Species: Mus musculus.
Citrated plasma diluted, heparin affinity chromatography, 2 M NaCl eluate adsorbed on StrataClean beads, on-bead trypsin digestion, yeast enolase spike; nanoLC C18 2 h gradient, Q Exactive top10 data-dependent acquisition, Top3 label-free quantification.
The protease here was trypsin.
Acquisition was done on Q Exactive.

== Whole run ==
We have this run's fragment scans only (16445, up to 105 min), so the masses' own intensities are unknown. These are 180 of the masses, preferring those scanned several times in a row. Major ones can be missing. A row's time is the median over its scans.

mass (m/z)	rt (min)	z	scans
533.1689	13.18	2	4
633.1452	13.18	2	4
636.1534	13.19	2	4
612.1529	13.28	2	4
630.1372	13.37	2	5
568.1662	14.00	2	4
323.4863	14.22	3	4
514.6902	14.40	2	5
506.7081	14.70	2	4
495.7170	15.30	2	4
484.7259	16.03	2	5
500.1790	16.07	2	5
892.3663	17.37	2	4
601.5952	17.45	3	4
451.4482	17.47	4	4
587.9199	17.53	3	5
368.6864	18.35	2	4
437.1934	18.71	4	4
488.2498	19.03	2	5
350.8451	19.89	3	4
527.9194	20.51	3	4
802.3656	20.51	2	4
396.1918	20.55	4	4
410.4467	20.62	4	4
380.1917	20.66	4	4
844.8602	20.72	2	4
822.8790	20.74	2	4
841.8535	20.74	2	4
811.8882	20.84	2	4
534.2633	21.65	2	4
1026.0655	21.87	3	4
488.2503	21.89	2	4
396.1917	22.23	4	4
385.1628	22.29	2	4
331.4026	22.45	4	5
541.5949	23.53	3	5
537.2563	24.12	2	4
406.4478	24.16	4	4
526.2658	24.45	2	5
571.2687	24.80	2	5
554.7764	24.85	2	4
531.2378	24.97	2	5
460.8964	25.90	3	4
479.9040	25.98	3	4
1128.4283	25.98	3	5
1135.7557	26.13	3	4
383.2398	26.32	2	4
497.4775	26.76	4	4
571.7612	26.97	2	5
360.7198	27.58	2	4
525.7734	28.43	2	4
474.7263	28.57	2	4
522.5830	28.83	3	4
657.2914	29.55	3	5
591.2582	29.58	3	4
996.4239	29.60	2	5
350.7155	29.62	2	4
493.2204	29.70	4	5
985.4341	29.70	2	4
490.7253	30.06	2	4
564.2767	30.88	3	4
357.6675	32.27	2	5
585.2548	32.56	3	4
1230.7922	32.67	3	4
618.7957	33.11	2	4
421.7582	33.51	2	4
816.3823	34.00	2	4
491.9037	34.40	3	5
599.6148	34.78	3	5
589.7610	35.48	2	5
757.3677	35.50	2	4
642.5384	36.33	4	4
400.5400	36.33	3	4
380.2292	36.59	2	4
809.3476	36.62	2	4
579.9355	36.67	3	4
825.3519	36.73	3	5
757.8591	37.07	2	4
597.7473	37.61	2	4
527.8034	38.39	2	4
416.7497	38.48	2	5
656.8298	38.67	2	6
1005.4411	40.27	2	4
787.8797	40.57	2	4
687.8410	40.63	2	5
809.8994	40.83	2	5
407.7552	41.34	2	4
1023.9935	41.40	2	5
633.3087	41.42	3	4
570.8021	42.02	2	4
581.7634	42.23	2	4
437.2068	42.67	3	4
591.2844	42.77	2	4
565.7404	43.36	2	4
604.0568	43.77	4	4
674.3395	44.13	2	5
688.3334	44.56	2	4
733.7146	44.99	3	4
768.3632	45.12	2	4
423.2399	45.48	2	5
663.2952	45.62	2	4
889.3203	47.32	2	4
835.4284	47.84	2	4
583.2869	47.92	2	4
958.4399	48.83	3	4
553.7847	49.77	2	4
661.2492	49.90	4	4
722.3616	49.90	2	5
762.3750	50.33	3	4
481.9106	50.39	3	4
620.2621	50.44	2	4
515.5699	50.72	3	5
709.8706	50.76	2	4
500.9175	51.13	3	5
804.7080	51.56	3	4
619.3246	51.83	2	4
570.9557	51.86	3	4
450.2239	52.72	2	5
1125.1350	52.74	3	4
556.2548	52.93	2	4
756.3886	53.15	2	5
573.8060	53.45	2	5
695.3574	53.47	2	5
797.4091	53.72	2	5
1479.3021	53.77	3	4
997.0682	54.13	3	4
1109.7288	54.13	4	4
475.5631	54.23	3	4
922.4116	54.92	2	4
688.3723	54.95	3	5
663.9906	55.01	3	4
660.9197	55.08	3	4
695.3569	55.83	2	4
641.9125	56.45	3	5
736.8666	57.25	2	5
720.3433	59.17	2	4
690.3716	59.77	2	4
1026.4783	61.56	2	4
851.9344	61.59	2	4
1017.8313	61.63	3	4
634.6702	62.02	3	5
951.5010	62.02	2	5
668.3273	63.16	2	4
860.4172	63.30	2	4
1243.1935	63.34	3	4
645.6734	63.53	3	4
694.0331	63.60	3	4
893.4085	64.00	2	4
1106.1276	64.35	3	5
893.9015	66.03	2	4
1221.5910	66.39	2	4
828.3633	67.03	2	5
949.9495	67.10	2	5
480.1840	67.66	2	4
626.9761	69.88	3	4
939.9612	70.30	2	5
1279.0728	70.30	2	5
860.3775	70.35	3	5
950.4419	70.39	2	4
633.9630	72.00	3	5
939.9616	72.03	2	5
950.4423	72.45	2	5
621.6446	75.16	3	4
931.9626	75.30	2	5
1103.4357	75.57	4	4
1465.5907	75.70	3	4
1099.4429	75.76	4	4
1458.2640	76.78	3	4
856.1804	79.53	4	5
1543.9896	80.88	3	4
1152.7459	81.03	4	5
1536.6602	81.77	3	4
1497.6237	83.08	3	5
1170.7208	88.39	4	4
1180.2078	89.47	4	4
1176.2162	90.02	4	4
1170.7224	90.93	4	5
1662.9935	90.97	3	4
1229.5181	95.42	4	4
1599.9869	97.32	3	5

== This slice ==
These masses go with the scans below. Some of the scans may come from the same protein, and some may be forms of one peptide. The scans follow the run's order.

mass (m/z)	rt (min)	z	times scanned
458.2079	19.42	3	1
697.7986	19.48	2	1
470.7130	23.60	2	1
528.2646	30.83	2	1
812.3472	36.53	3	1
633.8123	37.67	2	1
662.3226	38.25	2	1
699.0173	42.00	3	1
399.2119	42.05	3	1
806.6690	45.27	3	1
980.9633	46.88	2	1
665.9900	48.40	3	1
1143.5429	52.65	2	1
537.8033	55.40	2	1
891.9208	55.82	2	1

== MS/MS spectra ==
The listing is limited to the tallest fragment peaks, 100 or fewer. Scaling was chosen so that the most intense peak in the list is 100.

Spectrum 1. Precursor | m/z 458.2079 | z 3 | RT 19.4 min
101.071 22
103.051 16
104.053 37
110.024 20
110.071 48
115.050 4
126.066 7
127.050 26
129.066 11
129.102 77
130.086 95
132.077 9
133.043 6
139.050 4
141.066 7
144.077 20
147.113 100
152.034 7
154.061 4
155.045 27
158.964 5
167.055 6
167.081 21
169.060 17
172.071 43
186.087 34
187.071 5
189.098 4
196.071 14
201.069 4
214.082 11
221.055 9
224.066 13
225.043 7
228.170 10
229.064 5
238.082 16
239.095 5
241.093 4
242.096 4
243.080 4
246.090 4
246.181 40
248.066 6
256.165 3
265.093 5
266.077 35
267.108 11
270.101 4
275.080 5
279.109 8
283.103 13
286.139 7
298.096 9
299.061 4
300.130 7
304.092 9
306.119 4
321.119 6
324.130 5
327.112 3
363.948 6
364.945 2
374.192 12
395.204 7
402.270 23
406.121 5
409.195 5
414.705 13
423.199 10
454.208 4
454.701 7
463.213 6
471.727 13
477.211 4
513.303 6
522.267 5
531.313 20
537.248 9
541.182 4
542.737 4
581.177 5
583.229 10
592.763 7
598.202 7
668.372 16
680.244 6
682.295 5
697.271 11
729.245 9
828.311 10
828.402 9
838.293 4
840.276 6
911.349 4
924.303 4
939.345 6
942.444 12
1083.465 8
Peak assignments: y1 147.113; y2 246.181; y4 402.270; y5 531.313; y6 668.372; y7 828.402; y7++ 414.705; y8 942.444; y8++ 471.727; y9++ 537.248; b2 172.071; b3 300.130; y1-H2O 129.102; y1-NH3 130.086; y2-H2O 228.170; y5-H2O 513.303; y8-NH3++ 463.213; y10-NH3++ 592.763; b2-H2O 154.061; b2-NH3 155.045; b3-NH3 283.103; a2 144.077; int(EG-H2O) 169.060; int(GQ) 186.087; int(EG) 187.071; int(MN) 246.090; int(GVV) 256.165; int(HE) 267.108; int(C(+57.02)H-CO) 270.101; int(NC(+57.02)) 275.080; int(EGV) 286.139; int(C(+57.02)H) 298.096; int(HEG-H2O) 306.119; int(HEG) 324.130; int(MNC(+57.02)) 406.121; int(HEGV) 423.199; int(NC(+57.02)HE) 541.182; imm Q 101.071; imm M 104.053; imm H 110.071; imm C(cam) 133.043
Match: NGQMNC(+57.02)HEGVVK
Estimated confidence: 0.99
Protein: Ribonuclease 4 (Rnase4, Q9JJH1)

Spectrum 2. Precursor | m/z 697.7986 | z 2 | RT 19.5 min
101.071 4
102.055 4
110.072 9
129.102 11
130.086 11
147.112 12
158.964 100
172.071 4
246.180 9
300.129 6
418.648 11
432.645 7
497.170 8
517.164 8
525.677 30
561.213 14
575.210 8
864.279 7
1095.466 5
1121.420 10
Peak assignments: nothing assigned
Match: unknown

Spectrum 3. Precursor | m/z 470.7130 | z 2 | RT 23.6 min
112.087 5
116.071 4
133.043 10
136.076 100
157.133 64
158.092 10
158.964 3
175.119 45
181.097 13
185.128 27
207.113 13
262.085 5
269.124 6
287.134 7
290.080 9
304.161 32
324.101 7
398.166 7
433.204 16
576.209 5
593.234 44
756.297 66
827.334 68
Peak assignments: y1 175.119; y2 304.161; y3 433.204; y4 593.234; y5 756.297; y6 827.334; b2 185.128; y1-NH3 158.092; y2-NH3 287.134; y4-NH3 576.209; a2 157.133; int(C(+57.02)E-CO) 262.085; int(C(+57.02)E) 290.080; int(YC(+57.02)) 324.101; imm R-NH3 112.087; imm C(cam) 133.043; imm Y 136.076
Match: IAYC(+57.02)EER
Estimated confidence: 0.99
Protein: Selenoprotein P (Selenop, P70274)

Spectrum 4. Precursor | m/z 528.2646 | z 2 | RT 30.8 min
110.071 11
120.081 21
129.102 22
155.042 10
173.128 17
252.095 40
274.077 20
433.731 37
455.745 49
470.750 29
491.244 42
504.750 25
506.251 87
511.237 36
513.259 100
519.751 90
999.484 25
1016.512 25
Peak assignments: nothing assigned
Match: none found

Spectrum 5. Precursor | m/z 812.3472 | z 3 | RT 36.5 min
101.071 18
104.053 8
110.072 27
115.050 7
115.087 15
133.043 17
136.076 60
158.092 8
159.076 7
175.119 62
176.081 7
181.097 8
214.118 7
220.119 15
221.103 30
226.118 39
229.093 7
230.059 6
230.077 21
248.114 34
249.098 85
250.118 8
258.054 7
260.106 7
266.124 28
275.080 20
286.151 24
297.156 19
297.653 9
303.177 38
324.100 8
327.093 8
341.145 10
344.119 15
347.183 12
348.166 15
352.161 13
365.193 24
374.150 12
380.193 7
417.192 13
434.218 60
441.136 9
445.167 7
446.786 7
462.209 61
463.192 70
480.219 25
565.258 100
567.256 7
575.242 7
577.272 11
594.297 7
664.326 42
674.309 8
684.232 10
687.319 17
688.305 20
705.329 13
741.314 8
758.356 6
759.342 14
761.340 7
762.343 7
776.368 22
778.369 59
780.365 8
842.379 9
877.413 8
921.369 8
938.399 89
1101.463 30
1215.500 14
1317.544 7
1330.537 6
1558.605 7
Peak assignments: y1 175.119; y2 303.177; y3 434.218; y4 565.258; y5 664.326; y6 778.369; y7 938.399; y8 1101.463; y9 1215.500; y10 1330.537; y13 1558.605; b2 266.124; b3 365.193; b4 480.219; b5 577.272; b6 705.329; b7 776.368; b8 877.413; y1-NH3 158.092; y2-NH3 286.151; y3-NH3 417.192; y6-NH3 761.340; y7-NH3 921.369; b2-H2O 248.114; b2-NH3 249.098; b3-H2O 347.183; b3-NH3 348.166; b4-H2O 462.209; b4-NH3 463.192; b6-H2O 687.319; b6-NH3 688.305; b7-H2O 758.356; b7-NH3 759.342; b13-NH3 1317.544; a1 101.071; int(GG) 115.050; int(TG) 159.076; int(NV) 214.118; int(PQ) 226.118; int(GGN) 229.093; int(ND) 230.077; int(MQ) 260.106; int(C(+57.02)N) 275.080; int(PQA) 297.156; int(YC(+57.02)) 324.100; int(DPQ) 341.145; int(NDN) 344.119; int(HVD) 352.161; int(C(+57.02)NV) 374.150; imm M 104.053; imm H 110.072; imm C(cam) 133.043; imm Y 136.076
Match: QHVDPQATGGNDNYC(+57.02)NVMMQR
Estimated confidence: 0.99
Protein: Ribonuclease 4 (Rnase4, Q9JJH1)

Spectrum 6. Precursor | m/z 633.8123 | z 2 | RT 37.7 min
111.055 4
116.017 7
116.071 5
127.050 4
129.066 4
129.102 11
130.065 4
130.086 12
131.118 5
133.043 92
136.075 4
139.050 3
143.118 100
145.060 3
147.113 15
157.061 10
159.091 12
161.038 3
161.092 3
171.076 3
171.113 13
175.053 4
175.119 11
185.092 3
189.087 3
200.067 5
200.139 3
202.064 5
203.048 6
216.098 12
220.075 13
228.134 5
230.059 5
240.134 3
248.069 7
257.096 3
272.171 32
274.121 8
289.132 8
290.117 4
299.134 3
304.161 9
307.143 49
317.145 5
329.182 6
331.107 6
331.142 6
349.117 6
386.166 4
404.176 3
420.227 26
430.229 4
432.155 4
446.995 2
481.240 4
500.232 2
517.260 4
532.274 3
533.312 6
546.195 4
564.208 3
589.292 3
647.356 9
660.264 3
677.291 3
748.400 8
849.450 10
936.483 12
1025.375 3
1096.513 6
Peak assignments: y1 147.113; y2 307.143; y3 420.227; y4 533.312; y5 647.356; y6 748.400; y7 849.450; y8 936.483; y9 1096.513; b2 171.113; b3 331.142; y1-H2O 129.102; y1-NH3 130.086; y2-H2O 289.132; y2-NH3 290.117; a2 143.118; int(ST-CO) 161.092; int(ST-H2O) 171.076; int(ST) 189.087; int(NI-CO) 200.139; int(TN) 216.098; int(C(+57.02)S-CO) 220.075; int(NI) 228.134; int(C(+57.02)S-H2O) 230.059; int(C(+57.02)S) 248.069; int(IC(+57.02)) 274.121; int(TTN-H2O) 299.134; int(TTN) 317.145; int(TNI) 329.182; int(C(+57.02)ST-H2O) 331.107; int(C(+57.02)ST) 349.117; int(STTN) 404.176; int(TTNI) 430.229; imm C(cam) 133.043
Match: GIC(+57.02)STTNILC(+57.02)K
Estimated confidence: 0.99
Protein: Ribonuclease 4 (Rnase4, Q9JJH1)

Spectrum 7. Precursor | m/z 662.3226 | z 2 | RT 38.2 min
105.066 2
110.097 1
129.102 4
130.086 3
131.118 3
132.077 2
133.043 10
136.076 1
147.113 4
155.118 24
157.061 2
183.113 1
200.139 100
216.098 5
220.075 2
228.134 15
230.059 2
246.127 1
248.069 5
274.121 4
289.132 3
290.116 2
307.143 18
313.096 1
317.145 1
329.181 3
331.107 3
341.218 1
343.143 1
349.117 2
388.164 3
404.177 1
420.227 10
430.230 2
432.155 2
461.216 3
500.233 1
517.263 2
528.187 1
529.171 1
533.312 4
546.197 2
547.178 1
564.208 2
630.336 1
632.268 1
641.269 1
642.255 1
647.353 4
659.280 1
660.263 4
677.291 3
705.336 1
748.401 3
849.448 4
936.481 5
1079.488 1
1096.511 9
Relative to scan 6, the neutral mass is about 57.02 Da heavier. The peaks in common include that scan's y2, y3, y4, y5, y6, y7, y8 and y9. Shifted by that mass: that scan's b2 to 228.134, b3 to 388.164.
Peak assignments: y1 147.113; y2 307.143; y3 420.227; y4 533.312; y5 647.353; y6 748.401; y7 849.448; y8 936.481; y9 1096.511; b2 228.134; b3 388.164; b6 677.291; y1-H2O 129.102; y1-NH3 130.086; y2-H2O 289.132; y2-NH3 290.116; y9-NH3 1079.488; b6-H2O 659.280; a2 200.139; int(TN) 216.098; int(C(+57.02)S-CO) 220.075; int(C(+57.02)S-H2O) 230.059; int(IC(+57.02)-CO) 246.127; int(C(+57.02)S) 248.069; int(IC(+57.02)) 274.121; int(TTN) 317.145; int(TNI) 329.181; int(C(+57.02)ST-H2O) 331.107; int(NIL) 341.218; int(C(+57.02)ST) 349.117; int(STTN) 404.177; int(TTNI) 430.230; imm C(cam) 133.043
Match: (+57.02)-GIC(+57.02)STTNILC(+57.02)K
Estimated confidence: 0.70
Protein: Ribonuclease 4 (Rnase4, Q9JJH1), if the peptide is right

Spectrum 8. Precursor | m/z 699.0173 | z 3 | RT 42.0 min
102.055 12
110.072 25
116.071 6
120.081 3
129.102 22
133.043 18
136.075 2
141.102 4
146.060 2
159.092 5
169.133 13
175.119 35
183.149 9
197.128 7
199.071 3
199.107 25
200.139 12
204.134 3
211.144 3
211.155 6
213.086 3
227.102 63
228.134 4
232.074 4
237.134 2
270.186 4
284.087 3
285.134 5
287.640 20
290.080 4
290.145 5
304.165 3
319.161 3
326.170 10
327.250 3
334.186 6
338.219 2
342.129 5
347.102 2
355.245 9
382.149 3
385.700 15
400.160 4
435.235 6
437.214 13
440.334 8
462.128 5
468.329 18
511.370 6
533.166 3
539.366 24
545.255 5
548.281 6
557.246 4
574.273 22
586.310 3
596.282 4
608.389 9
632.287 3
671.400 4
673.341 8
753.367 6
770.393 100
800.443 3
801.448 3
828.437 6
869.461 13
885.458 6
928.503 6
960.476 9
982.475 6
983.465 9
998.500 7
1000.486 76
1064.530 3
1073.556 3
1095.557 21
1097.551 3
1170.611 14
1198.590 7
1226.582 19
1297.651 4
Peak assignments: y1 175.119; y2 290.145; y3 437.214; y4 574.273; y4++ 287.640; y5 673.341; y6 770.393; y6++ 385.700; y7 869.461; y7++ 435.235; y8 998.500; y9 1095.557; y9++ 548.281; b3 355.245; b4 468.329; b5 539.366; b5++ 270.186; b7 828.437; b8 885.458; b9 1000.486; b11 1226.582; y4-NH3 557.246; y6-NH3 753.367; b2-NH3++ 120.081; b3-NH3 338.219; b9-H2O 982.475; b9-NH3 983.465; a3 327.250; a4 440.334; a5 511.370; a7 800.443; a11 1198.590; int(VP-CO) 169.133; int(VP) 197.128; int(PE-CO) 199.107; int(DP) 213.086; int(PE) 227.102; int(AC(+57.02)) 232.074; int(VH) 237.134; int(HF) 285.134; int(C(+57.02)E) 290.080; int(PEV) 326.170; int(PVH) 334.186; int(DPE) 342.129; int(C(+57.02)EG) 347.102; int(HFD) 400.160; int(C(+57.02)EGD) 462.128; int(PVHFD) 596.282; imm E 102.055; imm H 110.072; imm C(cam) 133.043
Match: RVVIAC(+57.02)EGDPEVPVHFDR
Estimated confidence: 0.99
Protein: Ribonuclease 4 (Rnase4, Q9JJH1)

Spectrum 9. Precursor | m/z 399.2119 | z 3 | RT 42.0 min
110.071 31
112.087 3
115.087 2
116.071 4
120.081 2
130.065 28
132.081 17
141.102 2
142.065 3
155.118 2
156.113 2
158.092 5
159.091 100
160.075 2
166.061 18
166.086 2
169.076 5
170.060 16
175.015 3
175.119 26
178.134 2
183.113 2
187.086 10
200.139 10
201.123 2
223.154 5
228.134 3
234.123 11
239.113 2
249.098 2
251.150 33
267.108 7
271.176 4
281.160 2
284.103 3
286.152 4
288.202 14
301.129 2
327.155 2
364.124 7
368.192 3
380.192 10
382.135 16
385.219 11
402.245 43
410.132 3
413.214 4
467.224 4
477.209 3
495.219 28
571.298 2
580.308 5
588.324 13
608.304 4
Peak assignments: y1 175.119; y2 288.202; y3 402.245; y4 588.324; b2 251.150; b3 380.192; b4 495.219; b5 608.304; y1-NH3 158.092; y2-NH3 271.176; y3-NH3 385.219; y4-NH3 571.298; y4-NH3++ 286.152; b4-H2O 477.209; a2 223.154; a4 467.224; a5 580.308; int(NI-CO) 200.139; int(NI) 228.134; int(HE-CO) 239.113; int(HE-H2O) 249.098; int(HE) 267.108; int(WN) 301.129; int(HED-H2O) 364.124; int(HED) 382.135; imm H 110.071; imm R-NH3 112.087; imm W 159.091
Match: IHEDIWNIR
Estimated confidence: 0.99
Protein: Ribonuclease 4 (Rnase4, Q9JJH1)

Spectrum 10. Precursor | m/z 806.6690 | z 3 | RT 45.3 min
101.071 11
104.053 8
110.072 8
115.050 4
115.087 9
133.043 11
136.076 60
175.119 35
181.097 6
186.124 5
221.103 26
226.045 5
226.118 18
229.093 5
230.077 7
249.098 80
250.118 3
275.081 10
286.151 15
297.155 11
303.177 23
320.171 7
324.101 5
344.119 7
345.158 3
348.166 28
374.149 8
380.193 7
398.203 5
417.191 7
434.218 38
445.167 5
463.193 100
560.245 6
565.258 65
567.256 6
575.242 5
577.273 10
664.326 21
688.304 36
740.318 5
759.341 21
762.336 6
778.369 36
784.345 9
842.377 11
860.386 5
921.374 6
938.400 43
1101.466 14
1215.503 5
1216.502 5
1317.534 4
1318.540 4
Against scan 5, this peptide measures about 17.03 Da lighter. Shared peaks include scan 5's y2, y3, y4, y5, y6, y7, y8 and y9. Moved by the same mass: scan 5's b3 to 348.166, b4 to 463.193, b5 to 560.245, b6 to 688.304, b7 to 759.341.
Peak assignments: y1 175.119; y2 303.177; y3 434.218; y4 565.258; y5 664.326; y6 778.369; y7 938.400; y8 1101.466; y9 1215.503; b2 249.098; b3 348.166; b4 463.193; b5 560.245; b6 688.304; b7 759.341; b8 860.386; b13 1317.534; y2-NH3 286.151; y3-NH3 417.191; y7-NH3 921.374; b8-H2O 842.377; a2 221.103; a3 320.171; int(GG) 115.050; int(PQ) 226.118; int(GGN) 229.093; int(ND) 230.077; int(C(+57.02)N) 275.081; int(PQA) 297.155; int(YC(+57.02)) 324.101; int(NDN) 344.119; int(NVM) 345.158; int(C(+57.02)NV) 374.149; int(PQAT) 398.203; imm Q 101.071; imm M 104.053; imm H 110.072; imm C(cam) 133.043; imm Y 136.076; y9 isotope 1216.502; b13 isotope 1318.540
Match: (-17.03)-QHVDPQATGGNDNYC(+57.02)NVMMQR
Estimated confidence: 0.99
Protein: Ribonuclease 4 (Rnase4, Q9JJH1)

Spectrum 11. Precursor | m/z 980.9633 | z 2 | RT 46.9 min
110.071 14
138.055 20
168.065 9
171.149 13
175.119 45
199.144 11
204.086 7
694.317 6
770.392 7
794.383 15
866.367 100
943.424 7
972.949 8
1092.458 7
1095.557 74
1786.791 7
Peak assignments: y1 175.119; y6 770.392; y9 1095.557; b2 199.144; b6 694.317; b8 866.367; b10 1092.458; b16 1786.791; a2 171.149; imm H 110.071
Match: VVIAC(+57.02)EGDPEVPVHFDR with a sodium ion in place of a proton (+21.982 Da); the site is not settled
Estimated confidence: 0.40
Protein: Ribonuclease 4 (Rnase4, Q9JJH1), if the peptide is right

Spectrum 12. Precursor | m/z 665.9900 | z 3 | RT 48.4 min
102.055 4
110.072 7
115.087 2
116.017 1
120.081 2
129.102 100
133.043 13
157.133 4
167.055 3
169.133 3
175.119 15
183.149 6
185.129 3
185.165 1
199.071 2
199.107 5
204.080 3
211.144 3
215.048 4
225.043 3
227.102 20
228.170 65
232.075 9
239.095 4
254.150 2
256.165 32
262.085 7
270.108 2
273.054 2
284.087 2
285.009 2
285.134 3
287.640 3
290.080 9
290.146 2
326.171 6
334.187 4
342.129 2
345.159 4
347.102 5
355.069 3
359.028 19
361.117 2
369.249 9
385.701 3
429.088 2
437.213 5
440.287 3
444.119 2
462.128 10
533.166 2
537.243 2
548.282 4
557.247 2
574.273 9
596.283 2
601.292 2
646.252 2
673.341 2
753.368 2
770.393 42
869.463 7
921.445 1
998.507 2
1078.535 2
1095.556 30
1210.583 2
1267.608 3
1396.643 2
Compared with scan 8, the neutral mass is about 99.08 Da lighter. The peaks in common include scan 8's y4++, y5, y6, y6++, y7, y8, y9 and y9++. Moved by the same mass: that scan's b3 to 256.165 (b2 here), b4 to 369.249 (b3 here), b5 to 440.287 (b4 here).
Peak assignments: y1 175.119; y2 290.146; y3 437.213; y4 574.273; y4++ 287.640; y5 673.341; y6 770.393; y6++ 385.701; y7 869.463; y8 998.507; y9 1095.556; y9++ 548.282; y10 1210.583; y11 1267.608; y12 1396.643; b2 256.165; b3 369.249; b4 440.287; y4-NH3 557.247; y6-NH3 753.368; y9-NH3 1078.535; a1 129.102; a2 228.170; int(IA-CO) 157.133; int(IA) 185.129; int(PE-CO) 199.107; int(AC(+57.02)-CO) 204.080; int(PE) 227.102; int(AC(+57.02)) 232.075; int(C(+57.02)E-CO) 262.085; int(GDP) 270.108; int(HF) 285.134; int(C(+57.02)E) 290.080; int(PEV) 326.171; int(PVH) 334.187; int(DPE) 342.129; int(IAC(+57.02)) 345.159; int(C(+57.02)EG) 347.102; int(AC(+57.02)E) 361.117; int(C(+57.02)EGD) 462.128; int(PVHFD) 596.283; imm E 102.055; imm H 110.072; imm F 120.081; imm C(cam) 133.043
Match: (+57.02)-VVIAC(+57.02)EGDPEVPVHFDR
Estimated confidence: 0.70
Protein: Ribonuclease 4 (Rnase4, Q9JJH1), if the peptide is right

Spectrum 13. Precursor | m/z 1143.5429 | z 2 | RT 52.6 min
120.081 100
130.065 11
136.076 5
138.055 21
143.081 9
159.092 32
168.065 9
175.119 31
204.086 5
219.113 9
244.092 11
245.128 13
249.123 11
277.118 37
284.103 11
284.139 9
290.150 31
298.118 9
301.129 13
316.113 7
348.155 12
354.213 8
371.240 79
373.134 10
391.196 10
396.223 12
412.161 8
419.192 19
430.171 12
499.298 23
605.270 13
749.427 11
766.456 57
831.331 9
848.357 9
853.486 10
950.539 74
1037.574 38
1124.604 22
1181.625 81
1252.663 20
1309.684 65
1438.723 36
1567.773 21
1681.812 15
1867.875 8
Peak assignments: y1 175.119; y3 371.240; y4 499.298; y7 766.456; y8 853.486; y9 950.539; y10 1037.574; y11 1124.604; y12 1181.625; y13 1252.663; y14 1309.684; y15 1438.723; y16 1567.773; y17 1681.812; y18 1867.875; b2 143.081; b3 290.150; b4 419.192; b5 605.270; b7 848.357; y3-NH3 354.213; y7-NH3 749.427; b7-NH3 831.331; a4 391.196; int(AF) 219.113; int(NE) 244.092; int(FE-CO) 249.123; int(FE) 277.118; int(WN) 301.129; int(EEG) 316.113; int(AFE) 348.155; int(NEE) 373.134; int(PGLQ) 396.223; int(EWN-H2O) 412.161; int(EWN) 430.171; imm F 120.081; imm W 159.092
Match: AAFEWNEEGAGSSPSPGLQPVR
Estimated confidence: 0.99
Protein: Pigment epithelium-derived factor (Serpinf1, P97298)

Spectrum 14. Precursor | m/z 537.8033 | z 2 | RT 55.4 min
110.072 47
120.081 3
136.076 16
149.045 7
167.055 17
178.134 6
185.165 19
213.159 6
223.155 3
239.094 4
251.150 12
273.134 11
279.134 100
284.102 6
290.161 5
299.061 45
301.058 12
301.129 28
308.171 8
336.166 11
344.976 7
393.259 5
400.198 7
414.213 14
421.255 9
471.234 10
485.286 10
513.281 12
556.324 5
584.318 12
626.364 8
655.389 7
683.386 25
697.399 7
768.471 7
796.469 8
Peak assignments: y2 279.134; b2 213.159; b4 513.281; b5 626.364; b6 683.386; b7 796.469; a2 185.165; a4 485.286; a6 655.389; a7 768.471; int(HL-CO) 223.155; int(HL) 251.150; int(YH-CO) 273.134; int(YH) 301.129; int(HLG) 308.171; int(VYH) 400.198; int(YHL) 414.213; int(HLGL) 421.255; int(YHLG) 471.234; imm H 110.072; imm Y 136.076
Match: LVYHLGLPY
Estimated confidence: 0.98
Protein: Selenoprotein P (Selenop, P70274)

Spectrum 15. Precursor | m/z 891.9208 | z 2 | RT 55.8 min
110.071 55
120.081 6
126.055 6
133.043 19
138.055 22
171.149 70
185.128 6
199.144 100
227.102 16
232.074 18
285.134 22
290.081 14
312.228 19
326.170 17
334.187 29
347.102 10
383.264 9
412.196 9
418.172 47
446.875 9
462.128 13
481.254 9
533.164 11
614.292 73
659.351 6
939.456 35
Peak assignments: y3 418.172; y5 614.292; y8 939.456; b2 199.144; b3 312.228; b4 383.264; a2 171.149; int(IA) 185.128; int(PE) 227.102; int(AC(+57.02)) 232.074; int(HF) 285.134; int(C(+57.02)E) 290.081; int(PEV) 326.170; int(PVH) 334.187; int(C(+57.02)EG) 347.102; int(C(+57.02)EGD) 462.128; int(PVHF) 481.254; int(PEVPVH) 659.351; imm H 110.071; imm F 120.081; imm C(cam) 133.043
Match: VVIAC(+57.02)EGDPEVPVHFD
Estimated confidence: 0.90
Protein: Ribonuclease 4 (Rnase4, Q9JJH1)

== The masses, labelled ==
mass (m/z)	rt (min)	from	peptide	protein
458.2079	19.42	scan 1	NGQMNC(+57.02)HEGVVK	Rnase4
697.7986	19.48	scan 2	not assigned	-
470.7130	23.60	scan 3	IAYC(+57.02)EER	Selenop
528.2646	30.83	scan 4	not assigned	-
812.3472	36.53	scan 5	QHVDPQATGGNDNYC(+57.02)NVMMQR	Rnase4
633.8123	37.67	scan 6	GIC(+57.02)STTNILC(+57.02)K	Rnase4
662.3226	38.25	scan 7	(+57.02)-GIC(+57.02)STTNILC(+57.02)K (uncertain)	Rnase4, if the peptide is right
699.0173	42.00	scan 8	RVVIAC(+57.02)EGDPEVPVHFDR	Rnase4
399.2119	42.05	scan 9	IHEDIWNIR	Rnase4
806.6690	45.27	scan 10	(-17.03)-QHVDPQATGGNDNYC(+57.02)NVMMQR	Rnase4
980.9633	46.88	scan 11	VVIAC(+57.02)EGDPEVPVHFDR plus a sodium ion in place of a proton (+21.982 Da), site not determined (only a guess)	Rnase4, if the peptide is right
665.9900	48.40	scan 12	(+57.02)-VVIAC(+57.02)EGDPEVPVHFDR (uncertain)	Rnase4, if the peptide is right
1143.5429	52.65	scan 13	AAFEWNEEGAGSSPSPGLQPVR	Serpinf1
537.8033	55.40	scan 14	LVYHLGLPY	Selenop
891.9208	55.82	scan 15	VVIAC(+57.02)EGDPEVPVHFD	Rnase4

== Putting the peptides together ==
- Scans 1, 5, 6, 8, 9, 10 and 15: 6 peptides of Ribonuclease 4 (Rnase4, Q9JJH1). These scans cover residues 40-60, 75-106 and 131-148 of its 148 residues. Scans 7, 11 and 12 may belong here too.
- Scans 3 and 14: 2 peptides of Selenoprotein P (Selenop, P70274). These scans cover residues 143-151 and 165-171 of its 380 residues.